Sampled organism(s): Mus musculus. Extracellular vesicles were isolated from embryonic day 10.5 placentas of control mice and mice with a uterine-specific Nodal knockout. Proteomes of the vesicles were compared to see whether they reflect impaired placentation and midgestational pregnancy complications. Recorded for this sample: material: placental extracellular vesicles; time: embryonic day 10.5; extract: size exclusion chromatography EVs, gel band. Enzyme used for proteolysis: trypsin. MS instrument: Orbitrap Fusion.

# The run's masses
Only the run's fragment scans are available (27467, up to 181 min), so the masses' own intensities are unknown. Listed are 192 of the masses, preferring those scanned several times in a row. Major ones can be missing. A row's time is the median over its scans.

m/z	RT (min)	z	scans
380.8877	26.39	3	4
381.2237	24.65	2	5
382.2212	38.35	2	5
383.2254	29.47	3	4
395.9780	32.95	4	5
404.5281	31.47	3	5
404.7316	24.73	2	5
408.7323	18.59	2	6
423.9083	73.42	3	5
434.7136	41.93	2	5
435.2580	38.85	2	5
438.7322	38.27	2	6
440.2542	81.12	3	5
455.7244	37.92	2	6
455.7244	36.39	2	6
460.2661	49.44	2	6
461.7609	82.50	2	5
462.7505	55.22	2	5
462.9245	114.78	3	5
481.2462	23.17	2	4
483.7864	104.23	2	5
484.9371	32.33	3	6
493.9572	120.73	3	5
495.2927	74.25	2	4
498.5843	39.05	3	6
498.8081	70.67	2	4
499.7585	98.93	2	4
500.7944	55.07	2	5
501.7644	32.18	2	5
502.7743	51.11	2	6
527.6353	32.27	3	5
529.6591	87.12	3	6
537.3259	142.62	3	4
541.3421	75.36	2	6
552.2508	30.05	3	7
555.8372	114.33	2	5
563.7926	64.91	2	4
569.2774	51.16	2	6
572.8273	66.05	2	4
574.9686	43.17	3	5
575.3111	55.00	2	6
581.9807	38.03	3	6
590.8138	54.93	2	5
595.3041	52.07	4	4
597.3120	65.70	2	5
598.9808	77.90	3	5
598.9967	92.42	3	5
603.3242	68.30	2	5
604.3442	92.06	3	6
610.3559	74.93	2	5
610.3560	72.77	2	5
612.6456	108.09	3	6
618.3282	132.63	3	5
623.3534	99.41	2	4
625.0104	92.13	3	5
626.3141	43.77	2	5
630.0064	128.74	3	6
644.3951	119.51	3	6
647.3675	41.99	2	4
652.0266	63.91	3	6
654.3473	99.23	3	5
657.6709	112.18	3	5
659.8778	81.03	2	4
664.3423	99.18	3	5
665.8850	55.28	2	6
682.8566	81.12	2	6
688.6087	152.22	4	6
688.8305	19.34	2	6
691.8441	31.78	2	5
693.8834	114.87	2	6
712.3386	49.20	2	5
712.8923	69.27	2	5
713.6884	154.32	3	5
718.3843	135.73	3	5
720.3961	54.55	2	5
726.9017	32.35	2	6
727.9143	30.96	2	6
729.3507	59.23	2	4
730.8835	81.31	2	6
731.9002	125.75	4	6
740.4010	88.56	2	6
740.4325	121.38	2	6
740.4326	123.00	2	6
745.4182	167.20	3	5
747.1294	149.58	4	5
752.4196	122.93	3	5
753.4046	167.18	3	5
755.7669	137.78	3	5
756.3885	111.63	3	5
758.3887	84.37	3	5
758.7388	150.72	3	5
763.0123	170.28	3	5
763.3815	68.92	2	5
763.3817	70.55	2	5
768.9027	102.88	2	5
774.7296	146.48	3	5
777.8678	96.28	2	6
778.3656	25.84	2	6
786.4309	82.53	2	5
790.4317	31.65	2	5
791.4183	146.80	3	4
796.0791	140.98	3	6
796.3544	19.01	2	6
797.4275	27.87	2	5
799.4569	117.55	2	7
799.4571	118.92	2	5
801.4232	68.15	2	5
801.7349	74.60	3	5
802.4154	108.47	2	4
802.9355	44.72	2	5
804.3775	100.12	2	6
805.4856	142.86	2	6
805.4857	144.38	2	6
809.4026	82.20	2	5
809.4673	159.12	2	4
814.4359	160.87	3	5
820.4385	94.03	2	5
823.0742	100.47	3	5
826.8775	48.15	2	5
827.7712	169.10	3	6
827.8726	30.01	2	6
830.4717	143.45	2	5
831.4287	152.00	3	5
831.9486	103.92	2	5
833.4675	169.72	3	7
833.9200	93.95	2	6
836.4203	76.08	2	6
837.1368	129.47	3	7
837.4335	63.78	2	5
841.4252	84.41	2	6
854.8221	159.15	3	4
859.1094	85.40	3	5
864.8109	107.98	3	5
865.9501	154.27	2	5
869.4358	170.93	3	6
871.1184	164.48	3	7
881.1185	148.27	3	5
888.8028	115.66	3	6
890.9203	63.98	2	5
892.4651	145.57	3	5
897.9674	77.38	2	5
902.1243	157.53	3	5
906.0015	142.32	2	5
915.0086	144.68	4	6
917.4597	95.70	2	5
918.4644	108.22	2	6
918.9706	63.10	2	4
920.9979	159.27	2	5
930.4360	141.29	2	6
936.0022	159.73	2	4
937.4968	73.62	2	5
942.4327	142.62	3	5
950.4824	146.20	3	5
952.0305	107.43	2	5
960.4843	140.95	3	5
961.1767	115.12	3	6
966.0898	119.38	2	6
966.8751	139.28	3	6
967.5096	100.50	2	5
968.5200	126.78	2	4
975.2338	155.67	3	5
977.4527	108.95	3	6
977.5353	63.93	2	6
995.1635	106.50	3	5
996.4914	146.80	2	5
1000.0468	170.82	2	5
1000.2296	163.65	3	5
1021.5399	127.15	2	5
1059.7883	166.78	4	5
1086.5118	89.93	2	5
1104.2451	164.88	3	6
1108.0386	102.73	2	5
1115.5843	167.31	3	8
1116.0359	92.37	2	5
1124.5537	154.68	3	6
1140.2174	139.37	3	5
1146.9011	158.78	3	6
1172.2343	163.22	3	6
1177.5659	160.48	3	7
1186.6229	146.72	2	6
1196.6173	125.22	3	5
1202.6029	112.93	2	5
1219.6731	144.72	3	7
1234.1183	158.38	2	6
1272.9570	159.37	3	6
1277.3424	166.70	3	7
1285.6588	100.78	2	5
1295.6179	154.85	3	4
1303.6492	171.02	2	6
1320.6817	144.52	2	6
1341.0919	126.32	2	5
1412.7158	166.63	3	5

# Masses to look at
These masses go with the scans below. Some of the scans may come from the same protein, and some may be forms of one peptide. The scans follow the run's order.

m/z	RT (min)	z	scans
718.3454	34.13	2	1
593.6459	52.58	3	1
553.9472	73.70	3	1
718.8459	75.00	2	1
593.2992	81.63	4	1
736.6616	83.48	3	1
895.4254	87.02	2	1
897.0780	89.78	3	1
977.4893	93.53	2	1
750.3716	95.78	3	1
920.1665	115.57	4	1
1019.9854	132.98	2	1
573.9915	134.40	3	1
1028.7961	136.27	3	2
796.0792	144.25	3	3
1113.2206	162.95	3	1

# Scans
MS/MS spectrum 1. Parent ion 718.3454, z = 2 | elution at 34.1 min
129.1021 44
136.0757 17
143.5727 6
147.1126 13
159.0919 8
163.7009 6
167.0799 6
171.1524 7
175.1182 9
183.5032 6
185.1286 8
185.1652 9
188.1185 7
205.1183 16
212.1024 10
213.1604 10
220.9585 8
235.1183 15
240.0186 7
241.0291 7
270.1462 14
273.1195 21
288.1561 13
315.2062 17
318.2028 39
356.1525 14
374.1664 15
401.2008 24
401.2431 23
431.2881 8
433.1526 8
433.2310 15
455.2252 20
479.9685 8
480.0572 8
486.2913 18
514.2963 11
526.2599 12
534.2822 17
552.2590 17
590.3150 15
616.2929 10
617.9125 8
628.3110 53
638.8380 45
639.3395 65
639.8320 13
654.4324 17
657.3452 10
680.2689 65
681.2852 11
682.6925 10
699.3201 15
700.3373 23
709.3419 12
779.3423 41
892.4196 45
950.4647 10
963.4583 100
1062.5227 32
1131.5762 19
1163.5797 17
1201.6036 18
Annotated peaks:
147.1126 → y1 +K
680.2689 → y7
779.3423 → y8 +V
892.4196 → y9 +L
963.4583 → y10 +A
1062.5227 → y11 +V
1163.5797 → y12 +T
273.1195 → b3 +SGQ
374.1664 → b4 +T
129.1021 → y1-H2O
356.1525 → b4-H2O
455.2252 → b5-H2O
526.2599 → b6-H2O
639.3395 → b7-H2O
709.3419 → prec-H2O^2+
185.1286 → AL internal
185.1652 → LV-CO internal
213.1604 → LV internal
Shortlist:
* SGQTVALVGNSGC[+58.0055]GK, fairly high
From: ATP-dependent translocase ABCB1 (Abcb1a, P21447) (or a close relative)

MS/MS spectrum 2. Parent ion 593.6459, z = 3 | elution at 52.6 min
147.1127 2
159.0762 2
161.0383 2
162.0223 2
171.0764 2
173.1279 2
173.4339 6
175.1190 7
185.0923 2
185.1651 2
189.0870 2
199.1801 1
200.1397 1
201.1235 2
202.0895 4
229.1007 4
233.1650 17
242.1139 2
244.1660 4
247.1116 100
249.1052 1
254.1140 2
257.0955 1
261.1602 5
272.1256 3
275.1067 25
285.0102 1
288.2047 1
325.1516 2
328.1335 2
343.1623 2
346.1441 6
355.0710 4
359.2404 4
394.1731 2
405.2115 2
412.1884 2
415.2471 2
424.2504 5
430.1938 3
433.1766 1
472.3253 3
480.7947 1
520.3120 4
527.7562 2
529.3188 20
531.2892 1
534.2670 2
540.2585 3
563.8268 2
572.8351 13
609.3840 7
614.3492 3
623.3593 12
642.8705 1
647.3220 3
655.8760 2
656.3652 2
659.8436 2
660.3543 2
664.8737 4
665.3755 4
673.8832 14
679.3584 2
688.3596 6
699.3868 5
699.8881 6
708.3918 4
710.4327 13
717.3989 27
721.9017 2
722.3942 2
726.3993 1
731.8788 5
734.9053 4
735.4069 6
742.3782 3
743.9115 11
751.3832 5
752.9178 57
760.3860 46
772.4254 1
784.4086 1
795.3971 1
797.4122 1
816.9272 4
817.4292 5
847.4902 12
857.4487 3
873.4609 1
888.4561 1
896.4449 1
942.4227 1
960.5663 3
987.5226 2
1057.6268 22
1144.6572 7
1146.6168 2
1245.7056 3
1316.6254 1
Annotated peaks:
175.1190 → y1 +R
288.2047 → y2 +L
359.2404 → y3 +A
472.3253 → y4 +L
609.3840 → y5 +H
710.4327 → y6 +T
847.4902 → y7 +H
424.2504 → y7^2+
480.7947 → y8^2+ +L
1057.6268 → y9 +P
529.3188 → y9^2+
1144.6572 → y10 +S
572.8351 → y10^2+
1245.7056 → y11 +T
623.3593 → y11^2+
673.8832 → y12^2+ +T
717.3989 → y13^2+ +S
752.9178 → y14^2+ +A
275.1067 → b2 +C[+58.0055]I
346.1441 → b3 +A
433.1766 → b4 +S
415.2471 → y7-H2O^2+
520.3120 → y9-H2O^2+
563.8268 → y10-H2O^2+
614.3492 → y11-H2O^2+
664.8737 → y12-H2O^2+
665.3755 → y12-NH3^2+
708.3918 → y13-H2O^2+
743.9115 → y14-H2O^2+
257.0955 → b2-H2O
328.1335 → b3-H2O
247.1116 → a2
159.0762 → AS internal
171.0764 → ST-H2O internal
185.0923 → SP internal
189.0870 → ST internal
699.3868 → PLHTHL internal
Shortlist:
* C[+58.0055]IASTTSPLHTHLALR, fairly high
From: Prostaglandin F2 receptor negative regulator (Ptgfrn, Q9WV91)

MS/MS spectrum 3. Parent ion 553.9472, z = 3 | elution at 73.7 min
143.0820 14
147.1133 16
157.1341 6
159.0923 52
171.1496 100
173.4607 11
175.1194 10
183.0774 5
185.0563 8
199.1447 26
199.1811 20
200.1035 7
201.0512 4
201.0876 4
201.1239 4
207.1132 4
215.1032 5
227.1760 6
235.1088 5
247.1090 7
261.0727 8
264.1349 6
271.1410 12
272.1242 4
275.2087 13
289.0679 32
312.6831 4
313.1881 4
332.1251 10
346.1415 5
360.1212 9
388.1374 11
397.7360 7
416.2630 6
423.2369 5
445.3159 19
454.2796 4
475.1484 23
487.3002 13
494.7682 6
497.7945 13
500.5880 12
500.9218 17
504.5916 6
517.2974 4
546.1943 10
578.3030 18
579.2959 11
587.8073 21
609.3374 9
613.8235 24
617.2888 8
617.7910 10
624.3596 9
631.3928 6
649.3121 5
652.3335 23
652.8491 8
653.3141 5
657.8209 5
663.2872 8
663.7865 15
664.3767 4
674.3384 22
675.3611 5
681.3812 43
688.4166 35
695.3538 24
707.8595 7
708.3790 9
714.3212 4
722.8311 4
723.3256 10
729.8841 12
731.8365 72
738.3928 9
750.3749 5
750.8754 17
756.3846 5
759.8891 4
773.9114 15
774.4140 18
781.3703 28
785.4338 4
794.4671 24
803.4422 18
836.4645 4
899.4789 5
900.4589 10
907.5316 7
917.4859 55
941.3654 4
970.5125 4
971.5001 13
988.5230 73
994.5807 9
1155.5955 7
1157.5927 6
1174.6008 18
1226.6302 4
Annotated peaks:
175.1194 → y1 +R
416.2630 → y3 +LQ
487.3002 → y4 +A
624.3596 → y5 +H
312.6831 → y5^2+
681.3812 → y6 +G
794.4671 → y7 +L
397.7360 → y7^2+
454.2796 → y8^2+ +L
994.5807 → y9 +S
497.7945 → y9^2+
1155.5955 → y10 +C[+58.0055]
578.3030 → y10^2+
1226.6302 → y11 +A
613.8235 → y11^2+
695.3538 → y12^2+ +Y
143.0820 → b2 +AA
271.1410 → b3 +Q
750.3749 → y13-H2O^2+
750.8754 → y13-NH3^2+
313.1881 → ALQ internal
Shortlist:
* AAQYAC[+58.0055]SLLGHALQR, fairly high
From: Peroxisomal membrane protein 11B (Pex11b, Q9Z210)

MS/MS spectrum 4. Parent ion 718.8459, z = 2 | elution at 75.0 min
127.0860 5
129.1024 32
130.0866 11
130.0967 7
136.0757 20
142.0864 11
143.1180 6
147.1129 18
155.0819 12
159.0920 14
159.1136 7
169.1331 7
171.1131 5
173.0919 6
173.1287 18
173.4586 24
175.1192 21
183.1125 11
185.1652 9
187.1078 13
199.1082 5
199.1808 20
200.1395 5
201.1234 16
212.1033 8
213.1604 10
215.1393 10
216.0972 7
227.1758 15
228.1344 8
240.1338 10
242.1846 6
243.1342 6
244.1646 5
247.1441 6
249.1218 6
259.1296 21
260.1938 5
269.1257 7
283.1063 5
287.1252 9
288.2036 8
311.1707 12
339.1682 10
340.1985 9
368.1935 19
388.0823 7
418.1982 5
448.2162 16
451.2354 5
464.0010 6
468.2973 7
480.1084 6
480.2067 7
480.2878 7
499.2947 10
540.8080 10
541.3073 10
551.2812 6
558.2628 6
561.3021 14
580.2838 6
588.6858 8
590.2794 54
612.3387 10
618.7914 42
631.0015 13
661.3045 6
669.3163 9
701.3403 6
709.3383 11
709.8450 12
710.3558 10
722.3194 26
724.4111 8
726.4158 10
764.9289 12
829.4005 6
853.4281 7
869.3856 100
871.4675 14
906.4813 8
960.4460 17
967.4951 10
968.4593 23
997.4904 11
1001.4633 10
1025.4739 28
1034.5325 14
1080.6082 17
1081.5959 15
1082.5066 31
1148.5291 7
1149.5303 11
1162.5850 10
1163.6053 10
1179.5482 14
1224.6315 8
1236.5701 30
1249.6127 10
Annotated peaks:
175.1192 → y1 +R
448.2162 → y4 +GSE
561.3021 → y5 +I
722.3194 → y6 +C[+58.0055]
869.3856 → y7 +F
968.4593 → y8 +V
1025.4739 → y9 +G
1082.5066 → y10 +G
1179.5482 → y11 +P
590.2794 → y11^2+
1236.5701 → y12 +G
618.7914 → y12^2+
669.3163 → y13^2+ +T
201.1234 → b2 +VT
183.1125 → b2-H2O
240.1338 → b3-H2O
451.2354 → b6-H2O
173.1287 → a2
709.8450 → prec-H2O^2+
212.1033 → GPG internal
269.1257 → GPGG internal
311.1707 → PGGV internal
710.3558 → prec-H2O^2+ 13C
Shortlist:
* VTGPGGVFC[+58.0055]IGSER, fairly high
From: Protein lin-28 homolog A (Lin28a, Q8K3Y3)

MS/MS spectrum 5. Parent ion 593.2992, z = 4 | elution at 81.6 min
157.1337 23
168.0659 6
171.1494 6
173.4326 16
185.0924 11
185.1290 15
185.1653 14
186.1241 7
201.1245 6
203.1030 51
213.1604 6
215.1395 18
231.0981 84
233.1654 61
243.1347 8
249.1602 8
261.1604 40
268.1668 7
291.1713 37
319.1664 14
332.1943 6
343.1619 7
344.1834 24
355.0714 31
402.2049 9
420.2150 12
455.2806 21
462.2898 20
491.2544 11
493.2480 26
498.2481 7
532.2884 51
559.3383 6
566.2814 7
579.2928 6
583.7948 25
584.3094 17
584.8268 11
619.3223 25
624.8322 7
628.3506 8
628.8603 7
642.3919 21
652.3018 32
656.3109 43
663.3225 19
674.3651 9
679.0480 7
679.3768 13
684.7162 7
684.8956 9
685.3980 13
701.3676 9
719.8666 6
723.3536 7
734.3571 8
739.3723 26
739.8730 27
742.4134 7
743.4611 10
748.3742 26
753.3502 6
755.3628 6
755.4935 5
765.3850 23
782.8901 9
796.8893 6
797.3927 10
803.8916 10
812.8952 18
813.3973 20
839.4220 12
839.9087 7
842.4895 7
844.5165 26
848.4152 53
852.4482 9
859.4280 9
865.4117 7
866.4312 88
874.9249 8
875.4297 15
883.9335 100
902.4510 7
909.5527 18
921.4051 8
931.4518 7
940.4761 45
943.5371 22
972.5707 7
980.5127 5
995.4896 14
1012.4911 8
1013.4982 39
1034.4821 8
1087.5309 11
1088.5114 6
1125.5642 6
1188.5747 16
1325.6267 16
Annotated peaks:
493.2480 → y4
656.3109 → y5 +Y
902.4510 → y7 +FV
1087.5309 → y9 +GQ
1188.5747 → y10 +T
1325.6267 → y11 +H
663.3225 → y11^2+
719.8666 → y12^2+ +I
748.3742 → y13^2+ +G
812.8952 → y14^2+ +E
848.4152 → y15^2+ +A
883.9335 → y16^2+ +A
940.4761 → y17^2+ +I
231.0981 → b2 +TE
344.1834 → b3 +L
491.2544 → b4 +F
739.3723 → y13-H2O^2+
803.8916 → y14-H2O^2+
839.9087 → y15-NH3^2+
874.9249 → y16-H2O^2+
203.1030 → a2
332.1943 → FIA internal
739.8730 → y13-H2O^2+ 13C
813.3973 → y14^2+ 13C
875.4297 → y16-H2O^2+ 13C
Shortlist:
* TELFIAAEGIHTGQFVYC[+58.0055]GKK, fairly high
From: Large ribosomal subunit protein uL2 (Rpl8, P62918)

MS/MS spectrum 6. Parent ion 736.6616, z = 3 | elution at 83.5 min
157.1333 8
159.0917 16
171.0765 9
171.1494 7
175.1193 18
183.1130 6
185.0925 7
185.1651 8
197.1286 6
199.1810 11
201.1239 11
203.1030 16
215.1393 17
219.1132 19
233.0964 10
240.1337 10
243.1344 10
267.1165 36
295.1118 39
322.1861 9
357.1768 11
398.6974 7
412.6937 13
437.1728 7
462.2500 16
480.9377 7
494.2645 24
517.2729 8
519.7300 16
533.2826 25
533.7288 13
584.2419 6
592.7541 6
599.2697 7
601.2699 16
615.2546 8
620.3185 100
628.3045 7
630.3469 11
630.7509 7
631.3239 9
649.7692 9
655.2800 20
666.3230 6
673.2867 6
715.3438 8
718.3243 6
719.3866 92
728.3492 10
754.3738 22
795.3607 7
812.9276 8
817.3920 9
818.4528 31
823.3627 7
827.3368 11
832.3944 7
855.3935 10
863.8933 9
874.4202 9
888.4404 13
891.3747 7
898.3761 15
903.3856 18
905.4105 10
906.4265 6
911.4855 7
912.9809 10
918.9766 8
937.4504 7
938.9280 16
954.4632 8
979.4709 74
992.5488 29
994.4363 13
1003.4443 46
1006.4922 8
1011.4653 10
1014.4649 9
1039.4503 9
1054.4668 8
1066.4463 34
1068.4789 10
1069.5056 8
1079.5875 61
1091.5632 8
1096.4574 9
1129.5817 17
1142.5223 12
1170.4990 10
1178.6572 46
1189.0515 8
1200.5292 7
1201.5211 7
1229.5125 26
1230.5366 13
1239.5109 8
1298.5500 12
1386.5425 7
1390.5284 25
Annotated peaks:
175.1193 → y1 +R
462.2500 → y3 +WT
533.2826 → y4 +A
620.3185 → y5 +S
719.3866 → y6 +V
818.4528 → y7 +V
979.4709 → y8 +C[+58.0055]
1142.5223 → y9 +Y
938.9280 → y15^2+
1003.4443 → y16^2+ +E
203.1030 → b2 +TT
903.3856 → b8
1066.4463 → b9 +Y
533.7288 → b9^2+
1229.5125 → b10 +Y
615.2546 → b10^2+
1390.5284 → b11 +C[+58.0055]
994.4363 → y16-H2O^2+
185.0925 → b2-H2O
1201.5211 → a10
159.0917 → immonium W
Shortlist:
* TTEEDRGNYYC[+58.0055]VVSAWTR, fairly high
From: Prostaglandin F2 receptor negative regulator (Ptgfrn, Q9WV91)

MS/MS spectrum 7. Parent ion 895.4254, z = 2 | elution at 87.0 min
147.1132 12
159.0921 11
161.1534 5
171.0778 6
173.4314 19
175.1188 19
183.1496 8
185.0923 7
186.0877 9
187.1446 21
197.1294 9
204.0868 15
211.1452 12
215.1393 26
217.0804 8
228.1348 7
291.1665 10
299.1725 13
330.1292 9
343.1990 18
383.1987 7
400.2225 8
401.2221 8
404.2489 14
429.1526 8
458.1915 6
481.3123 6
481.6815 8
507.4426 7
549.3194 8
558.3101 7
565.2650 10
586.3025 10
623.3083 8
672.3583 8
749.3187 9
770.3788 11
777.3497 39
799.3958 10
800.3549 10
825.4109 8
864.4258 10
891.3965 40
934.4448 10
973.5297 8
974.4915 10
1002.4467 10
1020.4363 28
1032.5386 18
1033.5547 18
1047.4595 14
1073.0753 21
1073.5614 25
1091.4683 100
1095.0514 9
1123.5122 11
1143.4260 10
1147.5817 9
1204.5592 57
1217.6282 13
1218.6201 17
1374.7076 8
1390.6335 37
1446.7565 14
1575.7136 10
Annotated peaks:
147.1132 → y1 +K
291.1665 → y3 +GS
404.2489 → y4 +L
565.2650 → y5 +C[+58.0055]
777.3497 → y7 +PD
891.3965 → y8 +N
1020.4363 → y9 +E
1091.4683 → y10 +A
1204.5592 → y11 +I
1390.6335 → y12 +W
1575.7136 → y14 +GQ
215.1393 → b2 +TL
400.2225 → b4 +GQ
586.3025 → b5 +W
197.1294 → b2-H2O
383.1987 → b4-NH3
187.1446 → a2
558.3101 → a5
186.0877 → GQ internal
299.1725 → LGQ internal
159.0921 → immonium W
Shortlist:
* TLGQWIAENPDC[+58.0055]LGSK, fairly high
From: Mannose-6-phosphate isomerase (Mpi, Q924M7)

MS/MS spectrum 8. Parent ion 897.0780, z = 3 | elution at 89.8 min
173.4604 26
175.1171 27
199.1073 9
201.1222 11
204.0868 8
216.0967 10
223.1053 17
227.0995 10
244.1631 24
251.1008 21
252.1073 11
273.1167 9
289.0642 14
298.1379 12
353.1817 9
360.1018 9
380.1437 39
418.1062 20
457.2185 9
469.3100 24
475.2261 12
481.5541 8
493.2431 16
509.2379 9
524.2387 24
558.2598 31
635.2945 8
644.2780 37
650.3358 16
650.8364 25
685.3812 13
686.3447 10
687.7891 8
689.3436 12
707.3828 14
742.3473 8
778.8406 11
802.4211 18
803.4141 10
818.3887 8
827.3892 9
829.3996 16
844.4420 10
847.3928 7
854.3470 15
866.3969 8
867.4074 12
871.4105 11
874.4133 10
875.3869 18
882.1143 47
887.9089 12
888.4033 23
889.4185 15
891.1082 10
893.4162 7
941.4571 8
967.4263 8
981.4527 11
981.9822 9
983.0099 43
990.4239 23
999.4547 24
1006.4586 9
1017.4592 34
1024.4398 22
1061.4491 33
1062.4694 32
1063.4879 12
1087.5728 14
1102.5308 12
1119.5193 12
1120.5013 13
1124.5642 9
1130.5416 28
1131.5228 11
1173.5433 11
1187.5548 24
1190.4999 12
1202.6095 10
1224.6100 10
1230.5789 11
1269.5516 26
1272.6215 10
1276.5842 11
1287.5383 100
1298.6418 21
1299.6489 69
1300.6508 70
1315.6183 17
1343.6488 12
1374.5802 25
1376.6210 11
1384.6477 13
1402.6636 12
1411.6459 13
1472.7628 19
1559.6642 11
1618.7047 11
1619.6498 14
Annotated peaks:
244.1631 → y2 +PK
829.3996 → y7
990.4239 → y8 +C[+58.0055]
1061.4491 → y9 +A
1190.4999 → y10 +E
1287.5383 → y11 +P
644.2780 → y11^2+
1374.5802 → y12 +S
687.7891 → y12^2+
1559.6642 → y14 +GQ
457.2185 → b4
558.2598 → b5 +T
889.4185 → b8 +PFS
1017.4592 → b9 +Q
509.2379 → b9^2+
1130.5416 → b10 +L
1187.5548 → b11 +G
1315.6183 → b12 +Q
1402.6636 → b13 +S
1269.5516 → y11-H2O
871.4105 → b8-H2O
999.4547 → b9-H2O
1384.6477 → b13-H2O
273.1167 → GQS internal
298.1379 → PEA internal
1062.4694 → y9 13C
1063.4879 → y9 13C2
Shortlist:
* ATFHTPFSQLGQSPEAC[+58.0055]SSYTFPK, fairly high
From: Enoyl-CoA delta isomerase 2 (Eci2, Q9WUR2)

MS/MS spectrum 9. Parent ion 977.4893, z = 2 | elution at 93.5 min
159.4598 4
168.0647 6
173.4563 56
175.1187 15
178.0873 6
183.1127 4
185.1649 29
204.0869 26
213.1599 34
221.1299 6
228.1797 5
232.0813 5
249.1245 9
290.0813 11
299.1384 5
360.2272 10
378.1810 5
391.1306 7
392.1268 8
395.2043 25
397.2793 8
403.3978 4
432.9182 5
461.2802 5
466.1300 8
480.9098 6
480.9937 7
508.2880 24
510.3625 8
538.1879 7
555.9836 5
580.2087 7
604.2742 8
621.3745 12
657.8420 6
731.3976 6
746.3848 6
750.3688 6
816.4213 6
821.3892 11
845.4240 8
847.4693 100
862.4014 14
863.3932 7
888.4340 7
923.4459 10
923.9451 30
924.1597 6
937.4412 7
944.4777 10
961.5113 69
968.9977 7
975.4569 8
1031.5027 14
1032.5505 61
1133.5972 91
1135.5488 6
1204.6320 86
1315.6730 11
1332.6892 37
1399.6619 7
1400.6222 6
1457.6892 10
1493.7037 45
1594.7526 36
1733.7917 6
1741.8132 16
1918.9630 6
Annotated peaks:
175.1187 → y1 +R
395.2043 → y3 +GY
508.2880 → y4 +L
621.3745 → y5 +I
847.4693 → y7 +PE
961.5113 → y8 +N
1032.5505 → y9 +A
1133.5972 → y10 +T
1204.6320 → y11 +A
1332.6892 → y12 +Q
1493.7037 → y13 +C[+58.0055]
1594.7526 → y14 +T
1741.8132 → y15 +F
213.1599 → b2 +VI
360.2272 → b3 +F
461.2802 → b4 +T
821.3892 → b7 +C[+58.0055]QA
378.1810 → y3-NH3
944.4777 → y8-NH3
1315.6730 → y12-NH3
657.8420 → y12-H2O^2+
862.4014 → y15-H2O^2+
604.2742 → b5-H2O
975.4569 → b9-H2O
185.1649 → a2
221.1299 → FT-CO internal
249.1245 → FT internal
290.0813 → C[+58.0055]Q internal
391.1306 → TC[+58.0055]Q internal
Shortlist:
* VIFTC[+58.0055]QATANPEILGYR, fairly high
From: Kin of IRRE-like protein 1 (Kirrel1, Q80W68)

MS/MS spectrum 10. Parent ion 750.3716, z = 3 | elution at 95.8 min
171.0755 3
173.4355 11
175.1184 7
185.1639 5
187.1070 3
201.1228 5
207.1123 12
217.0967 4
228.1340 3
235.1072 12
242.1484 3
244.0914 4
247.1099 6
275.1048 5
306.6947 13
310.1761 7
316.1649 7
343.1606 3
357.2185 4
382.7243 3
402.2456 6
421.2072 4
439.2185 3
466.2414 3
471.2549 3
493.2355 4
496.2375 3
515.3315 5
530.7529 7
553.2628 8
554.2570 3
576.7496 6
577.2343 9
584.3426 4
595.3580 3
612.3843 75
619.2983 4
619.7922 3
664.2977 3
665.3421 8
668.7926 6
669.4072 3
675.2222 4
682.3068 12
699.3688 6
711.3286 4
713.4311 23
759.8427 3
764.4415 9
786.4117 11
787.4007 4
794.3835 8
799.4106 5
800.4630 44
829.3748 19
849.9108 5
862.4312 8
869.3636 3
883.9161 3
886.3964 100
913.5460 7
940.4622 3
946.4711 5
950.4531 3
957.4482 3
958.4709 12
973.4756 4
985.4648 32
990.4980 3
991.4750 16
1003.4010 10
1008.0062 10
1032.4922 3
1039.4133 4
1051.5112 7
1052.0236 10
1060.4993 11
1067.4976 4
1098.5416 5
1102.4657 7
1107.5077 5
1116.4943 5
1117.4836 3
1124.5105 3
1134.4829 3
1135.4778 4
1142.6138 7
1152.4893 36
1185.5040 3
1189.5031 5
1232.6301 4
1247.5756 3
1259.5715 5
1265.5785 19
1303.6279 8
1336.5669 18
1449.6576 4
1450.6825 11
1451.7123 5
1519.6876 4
Annotated peaks:
175.1184 → y1 +R
402.2456 → y3 +QV
515.3315 → y4 +I
612.3843 → y5 +P
306.6947 → y5^2+
713.4311 → y6 +T
357.2185 → y6^2+
800.4630 → y7 +S
913.5460 → y8 +L
1142.6138 → y11 +GGD
1303.6279 → y12 +C[+58.0055]
1450.6825 → y13 +F
794.3835 → y14^2+ +H
958.4709 → y17^2+ +SLQ
1008.0062 → y18^2+ +V
1051.5112 → y19^2+ +S
235.1072 → b2 +FS
421.2072 → b4 +VS
799.4106 → b7 +LQH
946.4711 → b8 +F
1107.5077 → b9 +C[+58.0055]
554.2570 → b9^2+
1336.5669 → b12 +GGD
668.7926 → b12^2+
1449.6576 → b13 +L
595.3580 → y5-NH3
849.9108 → y15-NH3^2+
217.0967 → b2-H2O
316.1649 → b3-H2O
759.8427 → b14-H2O^2+
207.1123 → a2
343.1606 → GGDL internal
466.2414 → SLQH internal
1052.0236 → y19^2+ 13C
Shortlist:
* FSVSLQHFC[+58.0055]GGDLSTPIQVR, fairly high
From: Copine-1 (Cpne1, Q8C166)

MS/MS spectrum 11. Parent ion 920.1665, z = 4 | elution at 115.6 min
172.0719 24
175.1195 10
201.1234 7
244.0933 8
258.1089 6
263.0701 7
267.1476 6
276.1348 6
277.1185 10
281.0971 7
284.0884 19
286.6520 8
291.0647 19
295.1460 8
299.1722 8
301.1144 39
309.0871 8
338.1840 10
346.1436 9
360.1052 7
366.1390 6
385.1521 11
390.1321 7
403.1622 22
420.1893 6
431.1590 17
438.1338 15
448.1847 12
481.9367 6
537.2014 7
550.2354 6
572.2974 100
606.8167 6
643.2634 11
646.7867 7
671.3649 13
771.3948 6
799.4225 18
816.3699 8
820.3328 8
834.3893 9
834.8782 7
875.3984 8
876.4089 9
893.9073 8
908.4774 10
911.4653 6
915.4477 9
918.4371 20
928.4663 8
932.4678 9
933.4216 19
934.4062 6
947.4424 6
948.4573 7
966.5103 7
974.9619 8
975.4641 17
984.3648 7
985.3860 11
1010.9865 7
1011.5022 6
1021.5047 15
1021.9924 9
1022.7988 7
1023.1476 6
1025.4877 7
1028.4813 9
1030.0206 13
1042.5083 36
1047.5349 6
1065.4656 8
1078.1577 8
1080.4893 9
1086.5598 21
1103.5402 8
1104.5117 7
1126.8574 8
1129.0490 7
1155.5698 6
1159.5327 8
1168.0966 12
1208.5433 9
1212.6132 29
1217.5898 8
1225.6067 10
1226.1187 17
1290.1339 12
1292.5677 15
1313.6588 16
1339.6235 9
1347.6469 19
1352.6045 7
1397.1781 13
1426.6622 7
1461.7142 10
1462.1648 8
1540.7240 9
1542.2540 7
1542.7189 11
Annotated peaks:
175.1195 → y1 +R
338.1840 → y2 +Y
572.2974 → y4 +PH
286.6520 → y4^2+
671.3649 → y5 +V
799.4225 → y6 +Q
267.1476 → y6^3+
928.4663 → y7 +E
1042.5083 → y8 +N
1212.6132 → y10 +GL
606.8167 → y10^2+
1313.6588 → y11 +T
908.4774 → y15^2+
1030.0206 → y17^2+ +QD
1086.5598 → y18^2+ +I
1168.0966 → y19^2+ +Y
1225.6067 → y20^2+ +D
1290.1339 → y21^2+ +E
1347.6469 → y22^2+ +D
1397.1781 → y23^2+ +V
1461.7142 → y24^2+ +E
1028.4813 → y25^3+ +C[+58.0055]
172.0719 → b2 +GN
301.1144 → b3 +E
448.1847 → b4 +F
984.3648 → b8
1025.4877 → y8-NH3
1021.5047 → y17-NH3^2+
284.0884 → b3-NH3
431.1590 → b4-NH3
420.1893 → a4
244.0933 → NE internal
258.1089 → EQ internal
263.0701 → C[+58.0055]E-CO internal
277.1185 → EF internal
281.0971 → FC[+58.0055]-CO internal
291.0647 → C[+58.0055]E internal
295.1460 → FF internal
309.0871 → FC[+58.0055] internal
360.1052 → DED internal
390.1321 → C[+58.0055]EV internal
438.1338 → FC[+58.0055]E internal
537.2014 → FC[+58.0055]EV internal
1021.9924 → y17-NH3^2+ 13C
1226.1187 → y20^2+ 13C
Shortlist:
* GNEFFC[+58.0055]EVDEDYIQDKFNLTGLNEQVPHYR, fairly high
From: Casein kinase II subunit beta (Csnk2b, P67871)

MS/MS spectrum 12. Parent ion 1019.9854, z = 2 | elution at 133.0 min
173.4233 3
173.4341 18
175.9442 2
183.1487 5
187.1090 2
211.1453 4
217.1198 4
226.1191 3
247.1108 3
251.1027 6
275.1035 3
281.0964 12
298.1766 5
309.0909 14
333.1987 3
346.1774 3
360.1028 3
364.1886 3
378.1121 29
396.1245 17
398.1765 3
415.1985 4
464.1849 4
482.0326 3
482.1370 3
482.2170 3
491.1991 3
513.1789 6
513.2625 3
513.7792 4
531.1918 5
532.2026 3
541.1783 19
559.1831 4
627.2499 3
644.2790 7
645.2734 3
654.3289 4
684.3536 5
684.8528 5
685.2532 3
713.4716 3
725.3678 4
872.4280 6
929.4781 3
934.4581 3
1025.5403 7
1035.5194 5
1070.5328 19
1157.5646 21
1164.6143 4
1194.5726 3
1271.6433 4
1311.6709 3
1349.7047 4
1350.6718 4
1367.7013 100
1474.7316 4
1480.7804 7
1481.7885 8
Annotated peaks:
333.1987 → y2 +WK
654.3289 → y5 +GYT
725.3678 → y6 +A
872.4280 → y7 +F
1070.5328 → y9 +PT
1157.5646 → y10 +S
1367.7013 → y12 +PI
684.3536 → y12^2+
1480.7804 → y13 +L
309.0909 → b2 +C[+58.0055]F
396.1245 → b3 +S
559.1831 → b4 +Y
1349.7047 → y12-H2O
1350.6718 → y12-NH3
378.1121 → b3-H2O
541.1783 → b4-H2O
281.0964 → a2
531.1918 → a4
183.1487 → LP-CO internal
211.1453 → LP internal
251.1027 → SY internal
298.1766 → PIS internal
346.1774 → PTF internal
364.1886 → SYL internal
398.1765 → FSY internal
532.2026 → a4 13C
684.8528 → y12^2+ 13C
1481.7885 → y13 13C
Shortlist:
* C[+58.0055]FSYLPISPTFAGYTWK, fairly high
From: Solute carrier family 23 member 2 (Slc23a2, Q9EPR4)

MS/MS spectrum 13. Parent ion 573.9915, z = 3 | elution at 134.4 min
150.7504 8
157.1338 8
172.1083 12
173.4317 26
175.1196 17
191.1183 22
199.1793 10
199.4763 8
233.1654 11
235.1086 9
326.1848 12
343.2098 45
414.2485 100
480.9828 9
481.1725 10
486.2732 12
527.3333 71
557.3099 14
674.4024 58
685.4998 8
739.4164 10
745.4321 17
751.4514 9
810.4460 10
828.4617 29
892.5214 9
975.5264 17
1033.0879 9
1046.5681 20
Annotated peaks:
175.1196 → y1 +R
343.2098 → y3 +PA
172.1083 → y3^2+
414.2485 → y4 +A
527.3333 → y5 +L
674.4024 → y6 +F
745.4321 → y7 +A
892.5214 → y8 +F
828.4617 → b8
975.5264 → b9 +F
1046.5681 → b10 +A
326.1848 → y3-NH3
739.4164 → b7-H2O
810.4460 → b8-H2O
486.2732 → PLFQ internal
557.3099 → PLFQA internal
Shortlist:
* LPLFQASAFAFLAPAR, fairly high
From: Solute carrier family 23 member 2 (Slc23a2, Q9EPR4)

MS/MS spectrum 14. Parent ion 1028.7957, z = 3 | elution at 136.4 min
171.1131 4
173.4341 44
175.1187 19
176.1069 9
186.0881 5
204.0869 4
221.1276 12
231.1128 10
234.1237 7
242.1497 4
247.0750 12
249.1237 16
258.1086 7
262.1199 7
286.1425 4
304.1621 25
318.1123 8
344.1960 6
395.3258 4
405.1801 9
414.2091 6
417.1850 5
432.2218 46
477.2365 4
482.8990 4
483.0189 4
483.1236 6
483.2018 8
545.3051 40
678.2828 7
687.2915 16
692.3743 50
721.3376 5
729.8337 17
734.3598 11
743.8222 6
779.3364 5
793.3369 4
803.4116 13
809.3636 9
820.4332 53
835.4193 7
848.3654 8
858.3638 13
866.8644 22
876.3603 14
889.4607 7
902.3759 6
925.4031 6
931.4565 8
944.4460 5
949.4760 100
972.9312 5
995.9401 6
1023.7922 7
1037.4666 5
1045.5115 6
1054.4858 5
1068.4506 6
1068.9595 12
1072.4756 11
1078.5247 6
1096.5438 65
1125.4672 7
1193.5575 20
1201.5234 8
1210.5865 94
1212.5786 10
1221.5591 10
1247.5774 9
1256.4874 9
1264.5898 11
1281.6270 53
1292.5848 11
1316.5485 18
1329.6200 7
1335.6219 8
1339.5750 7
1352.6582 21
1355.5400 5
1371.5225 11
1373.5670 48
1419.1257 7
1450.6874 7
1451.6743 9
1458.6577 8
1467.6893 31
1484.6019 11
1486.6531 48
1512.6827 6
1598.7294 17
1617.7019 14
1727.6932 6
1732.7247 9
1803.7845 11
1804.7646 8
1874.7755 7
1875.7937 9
Annotated peaks:
175.1187 → y1 +R
304.1621 → y2 +E
432.2218 → y3 +Q
545.3051 → y4 +L
692.3743 → y5 +F
820.4332 → y6 +Q
949.4760 → y7 +E
1096.5438 → y8 +F
1210.5865 → y9 +N
1281.6270 → y10 +A
1352.6582 → y11 +A
1467.6893 → y12 +D
1598.7294 → y13 +M
249.1237 → b2 +FT
477.2365 → b4 +LD
876.3603 → b7 +C[+58.0055]TH
1072.4756 → b9 +PV
1201.5234 → b10 +E
1316.5485 → b11 +D
1373.5670 → b12 +G
687.2915 → b12^2+
1486.6531 → b13 +I
743.8222 → b13^2+
1617.7019 → b14 +M
1732.7247 → b15 +D
866.8644 → b15^2+
902.3759 → b16^2+ +A
1874.7755 → b17 +A
1068.4506 → b19^2+ +NF
414.2091 → y3-H2O
803.4116 → y6-NH3
931.4565 → y7-H2O
1078.5247 → y8-H2O
1193.5575 → y9-NH3
1264.5898 → y10-NH3
1335.6219 → y11-NH3
231.1128 → b2-H2O
344.1960 → b3-H2O
678.2828 → b12-H2O^2+
221.1276 → a2
848.3654 → a7
1458.6577 → a13
171.1131 → GI internal
186.0881 → AN internal
234.1237 → NF-CO internal
242.1497 → LQ internal
247.0750 → MD internal
258.1086 → EQ internal
262.1199 → NF internal
286.1425 → DGI internal
318.1123 → MDA internal
405.1801 → FEQ internal
417.1850 → DGIM internal
1068.9595 → b19^2+ 13C
1875.7937 → b17 13C
Shortlist:
* FTLDC[+58.0055]THPVEDGIMDAANFEQFLQER, fairly high
From: Large ribosomal subunit protein eL22 (Rpl22, P67984)

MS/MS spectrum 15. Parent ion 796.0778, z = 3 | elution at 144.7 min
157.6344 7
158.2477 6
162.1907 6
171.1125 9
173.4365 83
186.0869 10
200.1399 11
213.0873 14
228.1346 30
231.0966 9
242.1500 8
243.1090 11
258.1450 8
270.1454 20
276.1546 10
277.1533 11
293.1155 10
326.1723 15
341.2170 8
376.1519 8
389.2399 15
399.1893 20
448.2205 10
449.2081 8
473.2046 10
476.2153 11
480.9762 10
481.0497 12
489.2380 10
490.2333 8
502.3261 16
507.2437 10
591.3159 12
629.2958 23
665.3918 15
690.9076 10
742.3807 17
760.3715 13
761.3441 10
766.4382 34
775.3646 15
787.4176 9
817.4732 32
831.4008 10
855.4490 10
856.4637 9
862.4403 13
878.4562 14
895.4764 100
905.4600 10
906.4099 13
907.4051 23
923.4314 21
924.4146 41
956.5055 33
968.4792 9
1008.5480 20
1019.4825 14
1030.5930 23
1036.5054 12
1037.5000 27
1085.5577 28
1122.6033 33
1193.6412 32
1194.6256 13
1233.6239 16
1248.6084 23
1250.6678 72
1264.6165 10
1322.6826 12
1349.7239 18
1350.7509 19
Annotated peaks: no ion series assigned
Shortlist: unidentified

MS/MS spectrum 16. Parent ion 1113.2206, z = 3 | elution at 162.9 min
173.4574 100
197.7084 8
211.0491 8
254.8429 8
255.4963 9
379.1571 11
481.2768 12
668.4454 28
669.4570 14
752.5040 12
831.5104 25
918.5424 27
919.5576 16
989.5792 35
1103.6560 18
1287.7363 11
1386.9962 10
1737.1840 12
Annotated peaks:
668.4454 → y6
831.5104 → y7 +Y
918.5424 → y8 +S
989.5792 → y9 +A
1287.7363 → y12 +GQL
669.4570 → y6 13C
919.5576 → y8 13C
Shortlist:
* DSVNPGVMVLLSC[+58.0055]GALSSTC[+58.0055]GQLASYPLALVR, low
From: Mitochondrial adenyl nucleotide antiporter SLC25A24 (Slc25a24, Q8BMD8), if the peptide is right

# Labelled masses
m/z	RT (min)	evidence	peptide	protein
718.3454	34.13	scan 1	SGQTVALVGNSGC[+58.0055]GK	Abcb1a (or a close relative)
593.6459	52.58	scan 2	C[+58.0055]IASTTSPLHTHLALR	Ptgfrn
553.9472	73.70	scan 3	AAQYAC[+58.0055]SLLGHALQR	Pex11b
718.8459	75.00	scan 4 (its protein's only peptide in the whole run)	VTGPGGVFC[+58.0055]IGSER	Lin28a (rests on one peptide)
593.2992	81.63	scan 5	TELFIAAEGIHTGQFVYC[+58.0055]GKK	Rpl8
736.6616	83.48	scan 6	TTEEDRGNYYC[+58.0055]VVSAWTR	Ptgfrn
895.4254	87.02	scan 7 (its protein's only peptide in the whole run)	TLGQWIAENPDC[+58.0055]LGSK	Mpi (rests on one peptide)
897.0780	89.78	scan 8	ATFHTPFSQLGQSPEAC[+58.0055]SSYTFPK	Eci2
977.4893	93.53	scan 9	VIFTC[+58.0055]QATANPEILGYR	Kirrel1
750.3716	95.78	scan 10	FSVSLQHFC[+58.0055]GGDLSTPIQVR	Cpne1
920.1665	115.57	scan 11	GNEFFC[+58.0055]EVDEDYIQDKFNLTGLNEQVPHYR	Csnk2b
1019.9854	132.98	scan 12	C[+58.0055]FSYLPISPTFAGYTWK	Slc23a2
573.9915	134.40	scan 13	LPLFQASAFAFLAPAR	Slc23a2
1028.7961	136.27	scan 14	FTLDC[+58.0055]THPVEDGIMDAANFEQFLQER	Rpl22
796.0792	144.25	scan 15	unknown	-
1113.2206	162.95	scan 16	DSVNPGVMVLLSC[+58.0055]GALSSTC[+58.0055]GQLASYPLALVR (uncertain)	Slc25a24, if the peptide is right

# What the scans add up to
- Scans 2 and 6: 2 peptides of Prostaglandin F2 receptor negative regulator (Ptgfrn, Q9WV91). These scans cover residues 169-184 and 505-522 of its 879 residues.
- Scans 12 and 13: 2 peptides of Solute carrier family 23 member 2 (Slc23a2, Q9EPR4). These scans cover residues 162-177 and 613-629 of its 648 residues.